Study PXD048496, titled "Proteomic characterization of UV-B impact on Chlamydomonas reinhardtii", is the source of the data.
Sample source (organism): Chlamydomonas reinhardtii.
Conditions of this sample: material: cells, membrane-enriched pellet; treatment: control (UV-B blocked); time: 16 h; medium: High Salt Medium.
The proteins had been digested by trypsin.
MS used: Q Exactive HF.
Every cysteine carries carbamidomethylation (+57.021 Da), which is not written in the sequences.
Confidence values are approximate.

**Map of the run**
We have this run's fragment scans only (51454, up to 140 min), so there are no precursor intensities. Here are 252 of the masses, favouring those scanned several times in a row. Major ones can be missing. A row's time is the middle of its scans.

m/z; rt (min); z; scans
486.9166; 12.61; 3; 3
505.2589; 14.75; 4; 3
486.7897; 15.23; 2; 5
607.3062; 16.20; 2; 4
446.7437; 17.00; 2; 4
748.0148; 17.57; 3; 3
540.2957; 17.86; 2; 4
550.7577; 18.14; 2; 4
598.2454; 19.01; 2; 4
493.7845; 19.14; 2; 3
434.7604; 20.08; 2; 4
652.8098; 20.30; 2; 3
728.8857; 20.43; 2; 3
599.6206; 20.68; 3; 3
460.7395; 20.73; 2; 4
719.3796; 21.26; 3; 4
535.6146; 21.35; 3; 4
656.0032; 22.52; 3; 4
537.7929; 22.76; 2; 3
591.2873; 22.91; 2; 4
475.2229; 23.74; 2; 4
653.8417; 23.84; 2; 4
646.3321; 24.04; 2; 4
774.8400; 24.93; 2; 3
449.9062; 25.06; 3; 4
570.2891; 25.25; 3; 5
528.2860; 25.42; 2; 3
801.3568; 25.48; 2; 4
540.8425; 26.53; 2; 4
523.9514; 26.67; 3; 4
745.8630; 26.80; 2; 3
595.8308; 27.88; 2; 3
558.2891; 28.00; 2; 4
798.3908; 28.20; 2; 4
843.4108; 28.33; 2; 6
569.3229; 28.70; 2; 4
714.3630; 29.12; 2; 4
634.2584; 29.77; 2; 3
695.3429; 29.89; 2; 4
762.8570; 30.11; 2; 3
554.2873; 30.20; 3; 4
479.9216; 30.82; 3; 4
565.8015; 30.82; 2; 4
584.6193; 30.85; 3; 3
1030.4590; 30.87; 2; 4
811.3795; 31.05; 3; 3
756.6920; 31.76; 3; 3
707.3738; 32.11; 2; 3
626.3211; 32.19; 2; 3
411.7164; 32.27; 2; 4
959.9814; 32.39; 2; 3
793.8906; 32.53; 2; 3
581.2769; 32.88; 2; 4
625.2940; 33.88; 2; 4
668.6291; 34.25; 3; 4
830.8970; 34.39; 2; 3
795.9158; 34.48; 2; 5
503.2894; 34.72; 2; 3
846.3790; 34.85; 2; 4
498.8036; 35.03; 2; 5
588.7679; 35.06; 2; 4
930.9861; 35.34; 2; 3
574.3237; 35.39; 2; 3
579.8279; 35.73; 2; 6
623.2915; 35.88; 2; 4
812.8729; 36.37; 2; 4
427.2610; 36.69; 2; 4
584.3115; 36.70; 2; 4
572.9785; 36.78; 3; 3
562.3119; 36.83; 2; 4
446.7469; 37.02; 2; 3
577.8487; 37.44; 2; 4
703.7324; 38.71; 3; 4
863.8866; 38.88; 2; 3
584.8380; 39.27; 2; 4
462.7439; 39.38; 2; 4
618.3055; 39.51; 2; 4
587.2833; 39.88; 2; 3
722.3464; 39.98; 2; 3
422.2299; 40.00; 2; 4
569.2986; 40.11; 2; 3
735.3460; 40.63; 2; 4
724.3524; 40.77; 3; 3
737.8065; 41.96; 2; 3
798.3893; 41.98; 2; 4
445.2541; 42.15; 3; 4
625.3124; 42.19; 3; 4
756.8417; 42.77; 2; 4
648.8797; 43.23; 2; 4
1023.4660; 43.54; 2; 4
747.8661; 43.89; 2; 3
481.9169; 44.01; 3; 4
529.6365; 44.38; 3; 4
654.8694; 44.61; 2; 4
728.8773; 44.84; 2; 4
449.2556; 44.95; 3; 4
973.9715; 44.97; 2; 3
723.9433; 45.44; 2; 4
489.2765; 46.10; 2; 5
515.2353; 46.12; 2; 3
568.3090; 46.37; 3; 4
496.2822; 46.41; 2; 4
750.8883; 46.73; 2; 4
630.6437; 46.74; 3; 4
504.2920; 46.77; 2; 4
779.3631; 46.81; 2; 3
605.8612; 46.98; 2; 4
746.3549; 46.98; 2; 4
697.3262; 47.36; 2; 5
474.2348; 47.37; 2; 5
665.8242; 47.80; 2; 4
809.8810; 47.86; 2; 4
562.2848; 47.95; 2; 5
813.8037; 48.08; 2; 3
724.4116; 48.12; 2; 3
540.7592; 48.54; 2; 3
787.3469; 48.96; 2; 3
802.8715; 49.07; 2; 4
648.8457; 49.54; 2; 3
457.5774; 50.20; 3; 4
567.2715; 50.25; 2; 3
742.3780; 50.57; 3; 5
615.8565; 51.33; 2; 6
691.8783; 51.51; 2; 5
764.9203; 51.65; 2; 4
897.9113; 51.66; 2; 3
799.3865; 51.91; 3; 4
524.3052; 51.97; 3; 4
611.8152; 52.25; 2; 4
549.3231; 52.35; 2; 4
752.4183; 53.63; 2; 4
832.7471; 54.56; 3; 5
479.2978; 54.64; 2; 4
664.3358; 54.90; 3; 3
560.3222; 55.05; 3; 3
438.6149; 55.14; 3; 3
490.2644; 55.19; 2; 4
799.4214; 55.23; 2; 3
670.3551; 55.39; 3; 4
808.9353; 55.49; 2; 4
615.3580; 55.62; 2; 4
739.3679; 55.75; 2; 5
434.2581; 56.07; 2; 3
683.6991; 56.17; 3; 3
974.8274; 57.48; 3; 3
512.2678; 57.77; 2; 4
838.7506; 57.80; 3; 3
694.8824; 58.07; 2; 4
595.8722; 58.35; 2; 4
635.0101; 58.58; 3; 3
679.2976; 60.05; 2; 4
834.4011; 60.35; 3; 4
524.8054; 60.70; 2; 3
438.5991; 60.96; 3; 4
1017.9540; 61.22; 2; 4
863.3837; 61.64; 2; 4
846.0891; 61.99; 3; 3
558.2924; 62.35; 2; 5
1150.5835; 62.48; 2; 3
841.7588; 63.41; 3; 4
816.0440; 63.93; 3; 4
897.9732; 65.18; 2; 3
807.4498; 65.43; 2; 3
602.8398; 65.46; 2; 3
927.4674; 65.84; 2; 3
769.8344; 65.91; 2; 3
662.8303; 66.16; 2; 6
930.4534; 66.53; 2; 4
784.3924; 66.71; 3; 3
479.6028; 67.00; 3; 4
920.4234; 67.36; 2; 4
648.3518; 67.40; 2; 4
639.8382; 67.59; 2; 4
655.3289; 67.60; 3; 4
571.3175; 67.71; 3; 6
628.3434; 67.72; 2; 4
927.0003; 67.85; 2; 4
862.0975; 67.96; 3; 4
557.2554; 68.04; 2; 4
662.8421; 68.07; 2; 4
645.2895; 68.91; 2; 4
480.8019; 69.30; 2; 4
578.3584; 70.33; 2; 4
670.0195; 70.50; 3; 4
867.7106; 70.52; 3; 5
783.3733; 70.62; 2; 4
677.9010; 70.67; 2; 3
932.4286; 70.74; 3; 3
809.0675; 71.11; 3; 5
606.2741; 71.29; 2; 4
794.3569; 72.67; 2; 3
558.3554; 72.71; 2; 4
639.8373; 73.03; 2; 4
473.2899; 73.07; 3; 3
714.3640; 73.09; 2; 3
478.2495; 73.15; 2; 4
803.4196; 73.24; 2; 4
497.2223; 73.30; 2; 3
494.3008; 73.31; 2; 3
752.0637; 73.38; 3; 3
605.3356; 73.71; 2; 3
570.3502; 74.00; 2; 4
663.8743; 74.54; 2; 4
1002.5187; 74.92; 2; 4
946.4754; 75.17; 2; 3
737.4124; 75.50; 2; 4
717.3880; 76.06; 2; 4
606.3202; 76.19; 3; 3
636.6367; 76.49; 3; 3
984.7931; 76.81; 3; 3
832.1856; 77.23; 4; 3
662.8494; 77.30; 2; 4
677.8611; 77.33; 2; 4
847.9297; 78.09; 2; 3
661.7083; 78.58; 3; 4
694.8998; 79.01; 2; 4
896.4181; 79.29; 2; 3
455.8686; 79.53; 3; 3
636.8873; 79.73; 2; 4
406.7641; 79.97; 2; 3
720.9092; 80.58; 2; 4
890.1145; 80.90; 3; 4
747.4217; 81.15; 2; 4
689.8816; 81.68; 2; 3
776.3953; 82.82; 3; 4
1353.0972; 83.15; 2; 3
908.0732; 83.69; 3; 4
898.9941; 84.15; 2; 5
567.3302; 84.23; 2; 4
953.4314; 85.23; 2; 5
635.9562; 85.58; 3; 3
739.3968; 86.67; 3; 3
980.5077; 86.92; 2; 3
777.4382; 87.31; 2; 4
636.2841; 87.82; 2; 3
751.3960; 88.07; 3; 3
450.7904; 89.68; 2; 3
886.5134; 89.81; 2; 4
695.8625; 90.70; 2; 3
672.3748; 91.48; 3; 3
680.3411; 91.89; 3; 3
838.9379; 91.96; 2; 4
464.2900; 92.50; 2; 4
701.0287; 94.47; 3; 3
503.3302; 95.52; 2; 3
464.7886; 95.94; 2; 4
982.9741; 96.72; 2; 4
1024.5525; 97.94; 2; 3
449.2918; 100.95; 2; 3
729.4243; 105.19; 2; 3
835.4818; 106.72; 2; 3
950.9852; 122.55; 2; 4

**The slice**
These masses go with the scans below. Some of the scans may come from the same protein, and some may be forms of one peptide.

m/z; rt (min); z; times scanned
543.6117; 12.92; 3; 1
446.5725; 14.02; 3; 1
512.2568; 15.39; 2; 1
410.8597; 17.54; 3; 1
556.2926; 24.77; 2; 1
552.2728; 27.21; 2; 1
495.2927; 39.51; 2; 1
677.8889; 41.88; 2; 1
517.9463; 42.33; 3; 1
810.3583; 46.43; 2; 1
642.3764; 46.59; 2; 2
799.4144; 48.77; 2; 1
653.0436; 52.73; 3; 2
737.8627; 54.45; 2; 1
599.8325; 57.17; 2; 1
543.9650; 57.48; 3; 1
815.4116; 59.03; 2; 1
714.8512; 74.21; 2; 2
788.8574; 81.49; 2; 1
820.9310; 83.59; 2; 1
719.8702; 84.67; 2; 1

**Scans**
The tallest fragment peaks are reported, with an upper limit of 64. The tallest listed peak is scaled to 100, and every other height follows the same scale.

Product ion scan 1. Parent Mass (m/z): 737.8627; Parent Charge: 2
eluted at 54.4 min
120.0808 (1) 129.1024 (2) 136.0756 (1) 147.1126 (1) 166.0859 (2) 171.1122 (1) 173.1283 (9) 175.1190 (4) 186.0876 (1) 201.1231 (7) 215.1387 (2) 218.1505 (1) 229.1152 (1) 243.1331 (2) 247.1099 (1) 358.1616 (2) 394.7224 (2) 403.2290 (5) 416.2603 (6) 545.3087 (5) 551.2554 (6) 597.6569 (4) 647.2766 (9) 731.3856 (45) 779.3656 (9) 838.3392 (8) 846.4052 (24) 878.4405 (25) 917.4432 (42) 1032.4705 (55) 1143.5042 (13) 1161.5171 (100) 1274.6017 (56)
Match: SIIEDADWEQLR
Certainty: 0.99
Annotation: a2 at 173.1283 | y1 at 175.1190 | b2 at 201.1231 | internal IE-28 at 215.1387 | internal IE at 243.1331 | internal IED at 358.1616 | y3 at 416.2603 | y4 at 545.3087 | y5 at 731.3856 | y6 at 846.4052 | y7 at 917.4432 | y8 at 1032.4705 | y9-18 at 1143.5042 | y9 at 1161.5171 | y10 at 1274.6017

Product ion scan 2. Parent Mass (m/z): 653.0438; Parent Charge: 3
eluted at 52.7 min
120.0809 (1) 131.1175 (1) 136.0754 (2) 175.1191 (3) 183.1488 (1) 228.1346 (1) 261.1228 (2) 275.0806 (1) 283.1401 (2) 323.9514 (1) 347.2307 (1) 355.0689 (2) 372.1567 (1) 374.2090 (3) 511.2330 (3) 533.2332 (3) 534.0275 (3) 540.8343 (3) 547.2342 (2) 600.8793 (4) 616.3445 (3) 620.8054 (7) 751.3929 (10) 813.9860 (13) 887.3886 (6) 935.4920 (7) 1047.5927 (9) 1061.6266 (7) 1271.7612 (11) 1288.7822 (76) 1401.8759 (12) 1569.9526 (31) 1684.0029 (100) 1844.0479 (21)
Match: LCGGPAIPLPIGRPVAAAAR
Certainty: 0.90
Annotation: y1 at 175.1191 | internal CGG at 275.0806 | internal GGPA at 283.1401 | y17^2 at 813.9860 | y11-17 at 1061.6266 | y13-17 at 1271.7612 | y13 at 1288.7822 | y14 at 1401.8759 | y16 at 1569.9526 | y18 at 1684.0029 | y19 at 1844.0479

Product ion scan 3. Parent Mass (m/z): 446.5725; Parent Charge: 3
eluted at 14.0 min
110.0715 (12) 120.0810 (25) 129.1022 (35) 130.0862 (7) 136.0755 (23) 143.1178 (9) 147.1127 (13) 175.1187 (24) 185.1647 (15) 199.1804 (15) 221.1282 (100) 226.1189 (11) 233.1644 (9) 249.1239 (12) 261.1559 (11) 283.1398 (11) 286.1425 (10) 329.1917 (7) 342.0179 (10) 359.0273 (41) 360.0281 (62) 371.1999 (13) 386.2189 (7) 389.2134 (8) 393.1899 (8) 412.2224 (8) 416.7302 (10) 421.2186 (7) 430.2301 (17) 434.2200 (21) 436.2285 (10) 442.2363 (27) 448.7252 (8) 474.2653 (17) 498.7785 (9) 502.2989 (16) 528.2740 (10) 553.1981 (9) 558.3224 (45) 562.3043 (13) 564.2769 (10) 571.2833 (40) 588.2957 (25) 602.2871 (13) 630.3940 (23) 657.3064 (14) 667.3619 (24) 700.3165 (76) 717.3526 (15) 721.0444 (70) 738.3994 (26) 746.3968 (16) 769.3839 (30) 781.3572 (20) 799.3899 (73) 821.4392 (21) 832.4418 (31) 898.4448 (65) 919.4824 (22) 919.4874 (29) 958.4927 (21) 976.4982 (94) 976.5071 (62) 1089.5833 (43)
Match: TFLGSSDKLQNK
Certainty: 0.99
Annotation: imm. F at 120.0810 | y1-18 at 129.1022 | y1-17 at 130.0862 | y1 at 147.1127 | a2 at 221.1282 | b2 at 249.1239 | y2 at 261.1559 | y3 at 389.2134 | y7^2 at 416.7302 | y4 at 502.2989 | y5 at 630.3940 | y8 at 919.4824 | y9-18 at 958.4927 | y9 at 976.5071 | y10 at 1089.5833

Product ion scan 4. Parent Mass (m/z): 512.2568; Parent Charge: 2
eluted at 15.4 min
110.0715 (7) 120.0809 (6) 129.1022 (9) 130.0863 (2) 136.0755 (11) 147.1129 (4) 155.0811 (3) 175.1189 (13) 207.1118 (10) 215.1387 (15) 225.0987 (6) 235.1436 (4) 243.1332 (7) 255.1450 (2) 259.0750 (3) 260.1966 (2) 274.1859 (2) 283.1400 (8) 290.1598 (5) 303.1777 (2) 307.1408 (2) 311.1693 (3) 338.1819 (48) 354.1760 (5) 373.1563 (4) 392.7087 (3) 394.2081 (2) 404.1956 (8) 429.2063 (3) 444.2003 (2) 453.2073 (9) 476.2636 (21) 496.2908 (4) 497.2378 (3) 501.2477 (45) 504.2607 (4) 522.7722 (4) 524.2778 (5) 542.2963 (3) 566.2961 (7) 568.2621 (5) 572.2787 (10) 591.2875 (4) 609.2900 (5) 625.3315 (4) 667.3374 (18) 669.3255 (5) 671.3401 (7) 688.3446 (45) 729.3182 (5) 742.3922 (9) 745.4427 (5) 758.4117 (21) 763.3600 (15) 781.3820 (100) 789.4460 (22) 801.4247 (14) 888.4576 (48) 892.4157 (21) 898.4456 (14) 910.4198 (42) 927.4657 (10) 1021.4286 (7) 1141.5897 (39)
Match: LENTLDYR
Certainty: 0.99
Annotation: imm. Y at 136.0755 | y1 at 175.1189 | a2 at 215.1387 | b2 at 243.1332 | y2 at 338.1819 | y3 at 453.2073 | y4 at 566.2961 | y5 at 667.3374 | y6 at 781.3820 | y7-18 at 892.4157 | y7 at 910.4198

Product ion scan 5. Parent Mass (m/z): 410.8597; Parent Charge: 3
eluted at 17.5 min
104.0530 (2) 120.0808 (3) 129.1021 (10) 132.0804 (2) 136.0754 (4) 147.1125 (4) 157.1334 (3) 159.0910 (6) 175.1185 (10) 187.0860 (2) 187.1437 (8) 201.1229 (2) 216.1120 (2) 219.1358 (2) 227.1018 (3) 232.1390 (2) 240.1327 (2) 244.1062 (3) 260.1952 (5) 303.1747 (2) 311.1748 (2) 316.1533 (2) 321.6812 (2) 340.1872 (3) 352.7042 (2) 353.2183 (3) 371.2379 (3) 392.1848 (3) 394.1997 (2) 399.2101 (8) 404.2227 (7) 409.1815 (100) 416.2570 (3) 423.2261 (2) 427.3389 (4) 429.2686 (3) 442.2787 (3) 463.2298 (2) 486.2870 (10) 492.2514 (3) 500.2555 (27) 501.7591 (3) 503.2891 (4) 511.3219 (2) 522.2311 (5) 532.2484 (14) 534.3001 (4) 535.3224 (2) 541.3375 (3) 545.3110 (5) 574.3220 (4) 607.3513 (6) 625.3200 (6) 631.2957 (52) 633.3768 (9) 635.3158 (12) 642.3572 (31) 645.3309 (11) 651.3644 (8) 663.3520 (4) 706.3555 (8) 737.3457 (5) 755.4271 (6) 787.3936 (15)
Match: EAGWGVMTSHR
Certainty: 0.99
Annotation: imm. M at 104.0530 | imm. W at 159.0910 | y1 at 175.1185 | y5^2 at 316.1533 | y7^2 at 394.1997 | y3 at 399.2101 | y4 at 500.2555 | y5 at 631.2957 | y7 at 787.3936

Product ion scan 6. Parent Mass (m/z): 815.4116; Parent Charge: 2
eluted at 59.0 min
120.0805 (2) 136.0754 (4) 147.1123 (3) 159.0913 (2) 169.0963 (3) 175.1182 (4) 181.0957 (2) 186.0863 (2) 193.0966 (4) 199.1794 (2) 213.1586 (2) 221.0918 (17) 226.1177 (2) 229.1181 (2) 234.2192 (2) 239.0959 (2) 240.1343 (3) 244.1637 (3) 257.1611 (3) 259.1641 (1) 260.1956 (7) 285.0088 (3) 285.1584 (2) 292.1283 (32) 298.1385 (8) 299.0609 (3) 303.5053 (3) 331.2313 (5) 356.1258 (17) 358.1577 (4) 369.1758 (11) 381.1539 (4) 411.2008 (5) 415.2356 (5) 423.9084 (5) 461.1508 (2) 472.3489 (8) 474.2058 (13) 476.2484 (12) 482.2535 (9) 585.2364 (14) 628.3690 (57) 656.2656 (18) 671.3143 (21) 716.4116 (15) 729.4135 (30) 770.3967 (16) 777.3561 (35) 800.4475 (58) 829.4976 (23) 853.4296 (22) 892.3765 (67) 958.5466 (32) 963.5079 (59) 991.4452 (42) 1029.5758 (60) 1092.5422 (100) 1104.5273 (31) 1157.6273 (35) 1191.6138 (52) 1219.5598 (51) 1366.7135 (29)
Match: GYAFVEYATPAEALK
Certainty: 0.99
Annotation: imm. F at 120.0805 | imm. Y at 136.0754 | y1 at 147.1123 | internal PA at 169.0963 | a2 at 193.0966 | b2 at 221.0918 | internal VE at 229.1181 | y2 at 260.1956 | b3 at 292.1283 | internal PAE at 298.1385 | y3 at 331.2313 | internal PAEA at 369.1758 | y9^2 at 482.2535 | y6 at 628.3690 | y7 at 729.4135 | y8 at 800.4475 | y9 at 963.5079 | y10 at 1092.5422 | y11 at 1191.6138

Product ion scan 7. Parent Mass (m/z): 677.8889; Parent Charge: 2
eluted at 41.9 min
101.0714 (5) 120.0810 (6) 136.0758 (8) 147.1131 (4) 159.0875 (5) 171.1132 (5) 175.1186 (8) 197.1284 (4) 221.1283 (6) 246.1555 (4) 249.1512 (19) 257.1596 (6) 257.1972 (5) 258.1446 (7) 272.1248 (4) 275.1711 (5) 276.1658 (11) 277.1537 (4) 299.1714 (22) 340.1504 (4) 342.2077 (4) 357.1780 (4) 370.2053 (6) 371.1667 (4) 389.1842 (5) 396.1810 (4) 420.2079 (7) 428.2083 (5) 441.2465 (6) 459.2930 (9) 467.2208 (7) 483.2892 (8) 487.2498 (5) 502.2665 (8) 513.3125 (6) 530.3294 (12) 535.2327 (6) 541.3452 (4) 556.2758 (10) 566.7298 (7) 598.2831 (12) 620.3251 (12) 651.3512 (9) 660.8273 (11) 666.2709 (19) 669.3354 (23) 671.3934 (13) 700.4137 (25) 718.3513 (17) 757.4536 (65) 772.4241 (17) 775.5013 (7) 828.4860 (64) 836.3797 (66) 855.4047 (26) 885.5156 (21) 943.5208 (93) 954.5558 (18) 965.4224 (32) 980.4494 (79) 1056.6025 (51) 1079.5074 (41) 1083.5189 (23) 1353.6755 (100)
Match: LGQLDAGGLAALQK
Certainty: 0.99
Annotation: imm. Q at 101.0714 | y1 at 147.1131 | b2 at 171.1132 | y2-18 at 257.1596 | y2-17 at 258.1446 | y2 at 275.1711 | b3 at 299.1714 | y7-17^2 at 342.2077 | internal QLD at 357.1780 | y4 at 459.2930 | y5 at 530.3294 | y8 at 757.4536 | y9 at 828.4860 | y10 at 943.5208 | y11 at 1056.6025

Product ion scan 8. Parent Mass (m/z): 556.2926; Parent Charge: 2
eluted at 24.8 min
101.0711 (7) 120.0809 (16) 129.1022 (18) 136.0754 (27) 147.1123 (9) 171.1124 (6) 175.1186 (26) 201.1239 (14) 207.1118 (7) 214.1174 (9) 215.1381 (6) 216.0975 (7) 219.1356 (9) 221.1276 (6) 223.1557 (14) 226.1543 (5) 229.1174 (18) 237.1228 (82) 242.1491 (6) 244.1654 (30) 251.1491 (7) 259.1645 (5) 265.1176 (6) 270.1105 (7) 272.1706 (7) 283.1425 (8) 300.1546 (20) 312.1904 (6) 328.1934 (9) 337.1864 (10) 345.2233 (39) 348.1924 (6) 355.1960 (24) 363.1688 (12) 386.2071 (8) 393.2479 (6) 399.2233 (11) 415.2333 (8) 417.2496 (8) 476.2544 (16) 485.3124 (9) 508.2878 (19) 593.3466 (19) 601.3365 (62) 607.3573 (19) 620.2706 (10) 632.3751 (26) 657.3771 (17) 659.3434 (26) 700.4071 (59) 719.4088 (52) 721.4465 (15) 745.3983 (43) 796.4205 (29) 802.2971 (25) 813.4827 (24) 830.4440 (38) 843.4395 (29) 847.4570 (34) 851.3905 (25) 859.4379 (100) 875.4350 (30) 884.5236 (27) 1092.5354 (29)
Match: TYQSFLQPK
Certainty: 0.99
Annotation: imm. Q at 101.0711 | imm. F at 120.0809 | y1-18 at 129.1022 | imm. Y at 136.0754 | y1 at 147.1123 | y2-18 at 226.1543 | a2 at 237.1228 | y2 at 244.1654 | b2 at 265.1176 | internal SFL at 348.1924 | y3-17 at 355.1960 | y7-18^2 at 415.2333 | y4 at 485.3124 | y5 at 632.3751 | y6 at 719.4088 | y7-17 at 830.4440 | y7 at 847.4570 | b7-17 at 851.3905

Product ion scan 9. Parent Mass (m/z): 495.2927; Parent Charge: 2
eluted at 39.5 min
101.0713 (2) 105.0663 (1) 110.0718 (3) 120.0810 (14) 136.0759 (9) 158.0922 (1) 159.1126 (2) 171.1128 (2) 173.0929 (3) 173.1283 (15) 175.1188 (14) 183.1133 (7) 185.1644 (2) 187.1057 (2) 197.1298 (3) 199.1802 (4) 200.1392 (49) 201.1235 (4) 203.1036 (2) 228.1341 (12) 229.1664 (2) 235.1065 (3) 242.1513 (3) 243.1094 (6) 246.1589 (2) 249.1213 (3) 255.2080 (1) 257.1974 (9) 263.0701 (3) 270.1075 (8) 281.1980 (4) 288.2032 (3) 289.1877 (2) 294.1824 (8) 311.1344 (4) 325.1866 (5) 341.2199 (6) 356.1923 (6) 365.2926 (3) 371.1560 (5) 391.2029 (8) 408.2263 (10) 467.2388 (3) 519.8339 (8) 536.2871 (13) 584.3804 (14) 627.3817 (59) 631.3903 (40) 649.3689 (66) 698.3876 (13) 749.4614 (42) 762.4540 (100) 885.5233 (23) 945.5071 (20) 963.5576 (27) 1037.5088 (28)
Match: NILLQNFK
Certainty: 0.99
Annotation: imm. Q at 101.0713 | imm. F at 120.0810 | a2 at 200.1392 | b2 at 228.1341 | internal LQ at 242.1513 | internal QN at 243.1094 | y2 at 294.1824 | y5^2 at 325.1866 | b3 at 341.2199 | internal LQN at 356.1923 | y3-17 at 391.2029 | y3 at 408.2263 | y4 at 536.2871 | y5 at 649.3689 | y6 at 762.4540

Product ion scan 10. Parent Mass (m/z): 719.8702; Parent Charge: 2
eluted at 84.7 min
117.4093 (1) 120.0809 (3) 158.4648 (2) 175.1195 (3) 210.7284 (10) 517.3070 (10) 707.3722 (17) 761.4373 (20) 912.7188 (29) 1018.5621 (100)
Match: ASDFSGLLMLASAR
Certainty: 0.90
Annotation: imm. F at 120.0809 | y1 at 175.1195 | y5 at 517.3070 | y7 at 761.4373 | y10 at 1018.5621

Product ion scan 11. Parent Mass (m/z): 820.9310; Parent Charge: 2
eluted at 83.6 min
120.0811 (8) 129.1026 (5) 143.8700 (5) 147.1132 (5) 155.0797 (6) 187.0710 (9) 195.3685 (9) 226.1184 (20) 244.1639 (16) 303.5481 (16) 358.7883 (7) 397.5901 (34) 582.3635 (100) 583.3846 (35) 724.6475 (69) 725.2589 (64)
Match: GELDSAMELLPQIPK
Certainty: 0.90
Annotation: y1-18 at 129.1026 | y1 at 147.1132 | b2 at 187.0710 | y2 at 244.1639 | y5 at 582.3635

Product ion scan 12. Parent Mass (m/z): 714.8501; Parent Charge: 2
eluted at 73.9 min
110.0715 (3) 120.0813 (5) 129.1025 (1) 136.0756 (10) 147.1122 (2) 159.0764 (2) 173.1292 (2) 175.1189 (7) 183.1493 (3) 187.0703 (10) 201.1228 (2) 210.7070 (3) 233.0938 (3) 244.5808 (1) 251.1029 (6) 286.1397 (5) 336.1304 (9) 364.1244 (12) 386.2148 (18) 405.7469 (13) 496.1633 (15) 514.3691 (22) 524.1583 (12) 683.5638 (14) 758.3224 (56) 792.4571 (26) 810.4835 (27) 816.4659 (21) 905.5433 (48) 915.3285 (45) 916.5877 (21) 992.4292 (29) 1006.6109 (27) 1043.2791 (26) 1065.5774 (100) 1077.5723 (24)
Match: [Gln->pyro-Glu]-QDHCLYDLLIR
Certainty: 0.99
Annotation: imm. H at 110.0715 | imm. Y at 136.0756 | y1 at 175.1189 | a3 at 336.1304 | b3 at 364.1244 | a4 at 496.1633 | y4 at 514.3691 | b4 at 524.1583 | y6 at 792.4571 | y7 at 905.5433 | b7 at 915.3285 | y8 at 1065.5774

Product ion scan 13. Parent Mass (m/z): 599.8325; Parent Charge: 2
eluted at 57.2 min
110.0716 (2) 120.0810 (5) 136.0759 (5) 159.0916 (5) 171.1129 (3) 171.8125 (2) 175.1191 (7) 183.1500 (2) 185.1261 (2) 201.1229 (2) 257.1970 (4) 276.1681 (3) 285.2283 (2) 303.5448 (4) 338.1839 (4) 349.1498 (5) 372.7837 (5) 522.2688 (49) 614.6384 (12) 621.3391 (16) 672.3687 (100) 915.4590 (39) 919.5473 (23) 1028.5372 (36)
Match: AVLGWPLGETR
Certainty: 0.99
Annotation: imm. W at 159.0916 | b2 at 171.1129 | y1 at 175.1191 | y2 at 276.1681 | y6 at 672.3687 | y8 at 915.4590 | y9 at 1028.5372

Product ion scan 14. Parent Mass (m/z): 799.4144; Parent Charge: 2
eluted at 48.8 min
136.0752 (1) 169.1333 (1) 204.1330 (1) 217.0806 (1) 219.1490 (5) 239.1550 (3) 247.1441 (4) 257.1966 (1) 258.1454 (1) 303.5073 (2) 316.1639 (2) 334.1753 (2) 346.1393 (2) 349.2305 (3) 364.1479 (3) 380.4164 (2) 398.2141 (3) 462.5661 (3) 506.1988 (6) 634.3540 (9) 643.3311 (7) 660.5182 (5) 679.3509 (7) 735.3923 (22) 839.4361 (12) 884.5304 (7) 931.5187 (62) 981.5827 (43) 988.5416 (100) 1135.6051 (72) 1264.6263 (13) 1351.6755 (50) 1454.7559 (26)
Match: VFSEFGPVTSASITR
Certainty: 0.99
Annotation: internal SE at 217.0806 | a2 at 219.1490 | b2 at 247.1441 | b3-18 at 316.1639 | b3 at 334.1753 | internal FSE-18 at 346.1393 | internal FSE at 364.1479 | y6 at 634.3540 | y7 at 735.3923 | y9 at 931.5187 | y10 at 988.5416 | y11 at 1135.6051 | y13 at 1351.6755

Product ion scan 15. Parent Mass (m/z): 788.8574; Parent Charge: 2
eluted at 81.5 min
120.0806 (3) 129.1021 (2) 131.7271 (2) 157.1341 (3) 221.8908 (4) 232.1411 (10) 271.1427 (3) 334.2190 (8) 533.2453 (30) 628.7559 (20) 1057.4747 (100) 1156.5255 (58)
Match: GTDFVVFYDWDGR
Certainty: 0.90
Annotation: imm. F at 120.0806 | y2 at 232.1411 | y4 at 533.2453 | y8 at 1057.4747 | y9 at 1156.5255

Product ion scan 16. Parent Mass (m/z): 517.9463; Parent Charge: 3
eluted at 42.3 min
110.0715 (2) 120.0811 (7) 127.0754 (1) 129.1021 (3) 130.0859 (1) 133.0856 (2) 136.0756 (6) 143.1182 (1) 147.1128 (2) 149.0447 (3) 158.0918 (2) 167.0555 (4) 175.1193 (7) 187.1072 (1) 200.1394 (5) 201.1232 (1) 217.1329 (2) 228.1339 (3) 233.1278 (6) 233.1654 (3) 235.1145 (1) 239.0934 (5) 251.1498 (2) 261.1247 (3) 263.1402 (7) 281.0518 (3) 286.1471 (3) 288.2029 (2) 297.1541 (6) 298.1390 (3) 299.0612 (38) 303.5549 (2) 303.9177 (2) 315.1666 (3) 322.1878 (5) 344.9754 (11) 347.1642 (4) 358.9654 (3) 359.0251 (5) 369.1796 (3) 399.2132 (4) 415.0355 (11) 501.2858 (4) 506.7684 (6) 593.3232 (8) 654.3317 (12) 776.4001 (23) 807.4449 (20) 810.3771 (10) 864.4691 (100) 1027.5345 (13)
Match: LNSLPYPLGLHGDR
Certainty: 0.99
Annotation: imm. H at 110.0715 | imm. Y at 136.0756 | y1-17 at 158.0918 | y1 at 175.1193 | a2 at 200.1394 | internal SL at 201.1232 | b2 at 228.1339 | internal PY-28 at 233.1278 | internal LH at 251.1498 | internal PY at 261.1247 | b3-18 at 297.1541 | b3-17 at 298.1390 | b3 at 315.1666 | y3 at 347.1642 | y6 at 654.3317 | y8 at 864.4691 | y9 at 1027.5345

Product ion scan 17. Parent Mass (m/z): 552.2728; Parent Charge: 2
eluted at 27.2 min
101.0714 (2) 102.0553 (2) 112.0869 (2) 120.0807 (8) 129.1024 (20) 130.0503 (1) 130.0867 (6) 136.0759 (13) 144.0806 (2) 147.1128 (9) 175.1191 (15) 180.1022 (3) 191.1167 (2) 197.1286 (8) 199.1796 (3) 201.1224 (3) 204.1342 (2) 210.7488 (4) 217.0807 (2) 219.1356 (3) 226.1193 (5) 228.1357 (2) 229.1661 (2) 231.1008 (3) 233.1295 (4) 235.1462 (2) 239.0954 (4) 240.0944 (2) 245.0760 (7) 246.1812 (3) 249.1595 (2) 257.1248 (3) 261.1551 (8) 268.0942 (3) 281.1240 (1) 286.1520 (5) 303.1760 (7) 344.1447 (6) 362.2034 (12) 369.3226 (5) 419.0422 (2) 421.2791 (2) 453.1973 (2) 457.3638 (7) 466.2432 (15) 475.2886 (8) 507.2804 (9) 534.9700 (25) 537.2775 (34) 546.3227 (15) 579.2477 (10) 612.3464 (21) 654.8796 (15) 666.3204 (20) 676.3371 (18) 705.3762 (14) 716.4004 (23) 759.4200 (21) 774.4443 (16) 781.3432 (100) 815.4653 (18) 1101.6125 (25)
Match: [Gln->pyro-Glu]-QLGEM[Oxidation]ALTGGK
Certainty: 0.90
Annotation: imm. Q at 101.0714 | imm. E at 102.0553 | y1-18 at 129.1024 | y1-17 at 130.0867 | y1 at 147.1128 | a2 at 197.1286 | y2 at 204.1342 | y3 at 261.1551 | y4 at 362.2034 | y5 at 475.2886 | y6 at 546.3227 | y7-17 at 676.3371

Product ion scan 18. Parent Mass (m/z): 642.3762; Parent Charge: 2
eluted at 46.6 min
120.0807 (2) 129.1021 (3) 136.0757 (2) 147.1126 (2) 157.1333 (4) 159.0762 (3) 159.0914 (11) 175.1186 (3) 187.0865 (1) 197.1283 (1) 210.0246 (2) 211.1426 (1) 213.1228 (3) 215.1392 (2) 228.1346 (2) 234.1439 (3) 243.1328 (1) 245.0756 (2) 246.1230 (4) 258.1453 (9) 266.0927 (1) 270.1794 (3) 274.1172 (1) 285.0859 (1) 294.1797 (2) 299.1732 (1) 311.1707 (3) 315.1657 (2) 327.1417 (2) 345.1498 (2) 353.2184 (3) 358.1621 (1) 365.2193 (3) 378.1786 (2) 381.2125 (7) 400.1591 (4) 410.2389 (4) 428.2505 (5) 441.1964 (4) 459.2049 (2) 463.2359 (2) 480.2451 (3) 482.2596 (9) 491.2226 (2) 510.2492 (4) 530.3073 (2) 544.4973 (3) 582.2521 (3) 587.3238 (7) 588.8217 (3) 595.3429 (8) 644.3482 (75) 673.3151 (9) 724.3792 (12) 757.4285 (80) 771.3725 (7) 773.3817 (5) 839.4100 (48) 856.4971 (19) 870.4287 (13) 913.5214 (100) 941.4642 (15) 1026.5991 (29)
Match: SAVLGVLGGGQLGR
Certainty: 0.99
Annotation: b2 at 159.0762 | y1 at 175.1186 | internal LGG at 228.1346 | b3 at 258.1453 | internal VLG at 270.1794 | internal GQL at 299.1732 | b4-18 at 353.2184 | b5-18 at 410.2389 | b5 at 428.2505 | y5 at 530.3073 | y6 at 587.3238 | y7 at 644.3482 | y8 at 757.4285 | y9 at 856.4971 | y10 at 913.5214 | y11 at 1026.5991

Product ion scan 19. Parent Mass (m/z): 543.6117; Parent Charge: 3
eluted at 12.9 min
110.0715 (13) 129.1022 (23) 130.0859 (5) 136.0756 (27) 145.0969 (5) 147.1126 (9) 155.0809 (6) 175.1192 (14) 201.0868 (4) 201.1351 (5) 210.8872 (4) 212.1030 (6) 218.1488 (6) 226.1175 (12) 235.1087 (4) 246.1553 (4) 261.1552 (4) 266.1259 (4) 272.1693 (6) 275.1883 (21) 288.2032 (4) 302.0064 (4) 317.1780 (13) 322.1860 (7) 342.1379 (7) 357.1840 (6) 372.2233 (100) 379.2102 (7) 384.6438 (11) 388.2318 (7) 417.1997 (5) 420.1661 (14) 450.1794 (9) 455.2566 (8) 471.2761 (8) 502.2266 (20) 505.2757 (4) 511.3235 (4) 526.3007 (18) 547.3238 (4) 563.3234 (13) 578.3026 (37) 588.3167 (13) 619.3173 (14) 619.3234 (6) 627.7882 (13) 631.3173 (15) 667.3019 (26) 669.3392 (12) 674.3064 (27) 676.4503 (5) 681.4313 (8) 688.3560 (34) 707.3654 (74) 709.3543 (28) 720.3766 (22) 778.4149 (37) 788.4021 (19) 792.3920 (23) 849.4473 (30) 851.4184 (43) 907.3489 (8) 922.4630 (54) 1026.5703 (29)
Match: IAHQQMAAAYATPGAK
Certainty: 0.99
Annotation: imm. H at 110.0715 | y1-18 at 129.1022 | y1-17 at 130.0859 | imm. Y at 136.0756 | y1 at 147.1126 | internal PG at 155.0809 | y2 at 218.1488 | internal PGA at 226.1175 | internal AY at 235.1087 | internal HQ at 266.1259 | b3 at 322.1860 | y4 at 372.2233 | b8-18^2 at 417.1997 | y5-18 at 455.2566 | y6-18 at 526.3007 | b5 at 578.3026 | y7 at 707.3654 | b6 at 709.3543 | y8 at 778.4149 | y9 at 849.4473 | b8 at 851.4184 | b9 at 922.4630

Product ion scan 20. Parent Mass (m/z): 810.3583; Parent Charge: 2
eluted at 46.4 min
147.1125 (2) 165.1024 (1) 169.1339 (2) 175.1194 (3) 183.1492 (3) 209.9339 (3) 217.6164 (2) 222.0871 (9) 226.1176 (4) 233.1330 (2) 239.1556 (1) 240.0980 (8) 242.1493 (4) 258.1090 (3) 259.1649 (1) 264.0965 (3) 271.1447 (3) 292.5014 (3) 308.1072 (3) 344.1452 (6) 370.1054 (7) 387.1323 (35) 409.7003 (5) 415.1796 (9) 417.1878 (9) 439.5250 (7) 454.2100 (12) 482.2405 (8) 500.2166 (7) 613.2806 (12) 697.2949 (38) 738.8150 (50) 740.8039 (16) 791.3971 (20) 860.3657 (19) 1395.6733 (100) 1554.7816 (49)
Match: EQM[Oxidation]LELYNEFCK
Certainty: 0.90
Annotation: y1 at 147.1125 | b2-18 at 240.0980 | b2 at 258.1090 | b3-18 at 387.1323 | y3 at 454.2100 | b4-18 at 500.2166 | y5 at 697.2949 | y6 at 860.3657

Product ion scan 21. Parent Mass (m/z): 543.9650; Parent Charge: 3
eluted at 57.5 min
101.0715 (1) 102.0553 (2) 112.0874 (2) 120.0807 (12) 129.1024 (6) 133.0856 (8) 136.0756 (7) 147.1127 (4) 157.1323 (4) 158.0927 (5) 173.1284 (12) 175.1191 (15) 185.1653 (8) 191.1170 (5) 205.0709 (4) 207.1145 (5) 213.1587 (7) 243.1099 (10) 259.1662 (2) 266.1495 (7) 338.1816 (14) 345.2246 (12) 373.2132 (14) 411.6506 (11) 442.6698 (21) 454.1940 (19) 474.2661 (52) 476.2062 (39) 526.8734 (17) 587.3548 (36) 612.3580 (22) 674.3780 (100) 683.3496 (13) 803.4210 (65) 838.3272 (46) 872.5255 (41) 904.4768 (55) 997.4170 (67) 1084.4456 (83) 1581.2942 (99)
Match: VNQIGTITESIEAVR
Certainty: 0.99
Annotation: imm. Q at 101.0715 | imm. E at 102.0553 | imm. R-17 at 112.0874 | y1-17 at 158.0927 | y1 at 175.1191 | y3 at 345.2246 | y4 at 474.2661 | y5 at 587.3548 | y6 at 674.3780 | y7 at 803.4210 | y8 at 904.4768

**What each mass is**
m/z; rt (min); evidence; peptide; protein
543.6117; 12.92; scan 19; IAHQQMAAAYATPGAK; phosphoribosylaminoimidazole carboxylase (A8IJJ8)
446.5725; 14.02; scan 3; TFLGSSDKLQNK; rpoA
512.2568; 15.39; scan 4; LENTLDYR; Coatomer subunit beta' (A8JGS8)
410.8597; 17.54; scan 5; EAGWGVMTSHR; phosphopyruvate hydratase (A8JH98)
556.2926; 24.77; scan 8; TYQSFLQPK; rpoA
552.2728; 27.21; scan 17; [Gln->pyro-Glu]-QLGEM[Oxidation]ALTGGK; Coatomer subunit beta' (A8JGS8)
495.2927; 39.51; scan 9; NILLQNFK; rpoA
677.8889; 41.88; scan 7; LGQLDAGGLAALQK; phosphoribosylaminoimidazole carboxylase (A8IJJ8)
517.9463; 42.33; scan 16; LNSLPYPLGLHGDR; Uncharacterized protein (A0A2K3E781)
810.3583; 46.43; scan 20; EQM[Oxidation]LELYNEFCK; phosphopyruvate hydratase (A8JH98)
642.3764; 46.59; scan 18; SAVLGVLGGGQLGR; phosphoribosylaminoimidazole carboxylase (A8IJJ8)
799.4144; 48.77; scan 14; VFSEFGPVTSASITR; Uncharacterized protein (A0A2K3E781)
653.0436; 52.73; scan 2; LCGGPAIPLPIGRPVAAAAR; L-ascorbate peroxidase (A0A2K3DPX4)
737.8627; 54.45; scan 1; SIIEDADWEQLR; CR008 protein (Q84X79)
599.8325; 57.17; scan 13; AVLGWPLGETR; phosphoribosylaminoimidazole carboxylase (A8IJJ8)
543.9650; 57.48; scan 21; VNQIGTITESIEAVR; phosphopyruvate hydratase (A8JH98)
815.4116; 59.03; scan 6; GYAFVEYATPAEALK; Uncharacterized protein (A0A2K3E781)
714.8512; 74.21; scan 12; [Gln->pyro-Glu]-QDHCLYDLLIR; ACT domain-containing protein (A0A2K3D9U1)
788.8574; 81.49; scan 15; GTDFVVFYDWDGR; Coatomer subunit beta' (A8JGS8)
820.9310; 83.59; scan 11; GELDSAMELLPQIPK; Coatomer subunit beta' (A8JGS8)
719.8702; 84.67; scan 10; ASDFSGLLMLASAR; Coatomer subunit beta' (A8JGS8)

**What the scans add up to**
- Scans 3, 8 and 9: 3 peptides of DNA-directed RNA polymerase (rpoA, A0A218N9C3). These scans cover residues 191-198 and 449-469 of its 737 residues.
- Scans 4, 10, 11, 15 and 17: 5 peptides of Coatomer subunit beta' (CHLRE_02g118500v5, A8JGS8). These scans cover residues 263-270, 444-456, 601-615, 672-682 and 693-706 of its 982 residues.
- Scans 5, 20 and 21: 3 peptides of phosphopyruvate hydratase (CHLRE_12g513200v5, A8JH98). These scans cover residues 318-329, 388-402 and 406-416 of its 477 residues.
- Scans 6, 14 and 16: 3 peptides of Uncharacterized protein (CHLRE_01g038850v5, A0A2K3E781). These scans cover residues 424-437, 487-501 and 668-682 of its 1260 residues.
- Scans 7, 13, 18 and 19: 4 peptides of phosphoribosylaminoimidazole carboxylase (CHLRE_12g503300v5, A8IJJ8). These scans cover residues 76-89, 368-378, 401-416 and 448-461 of its 651 residues.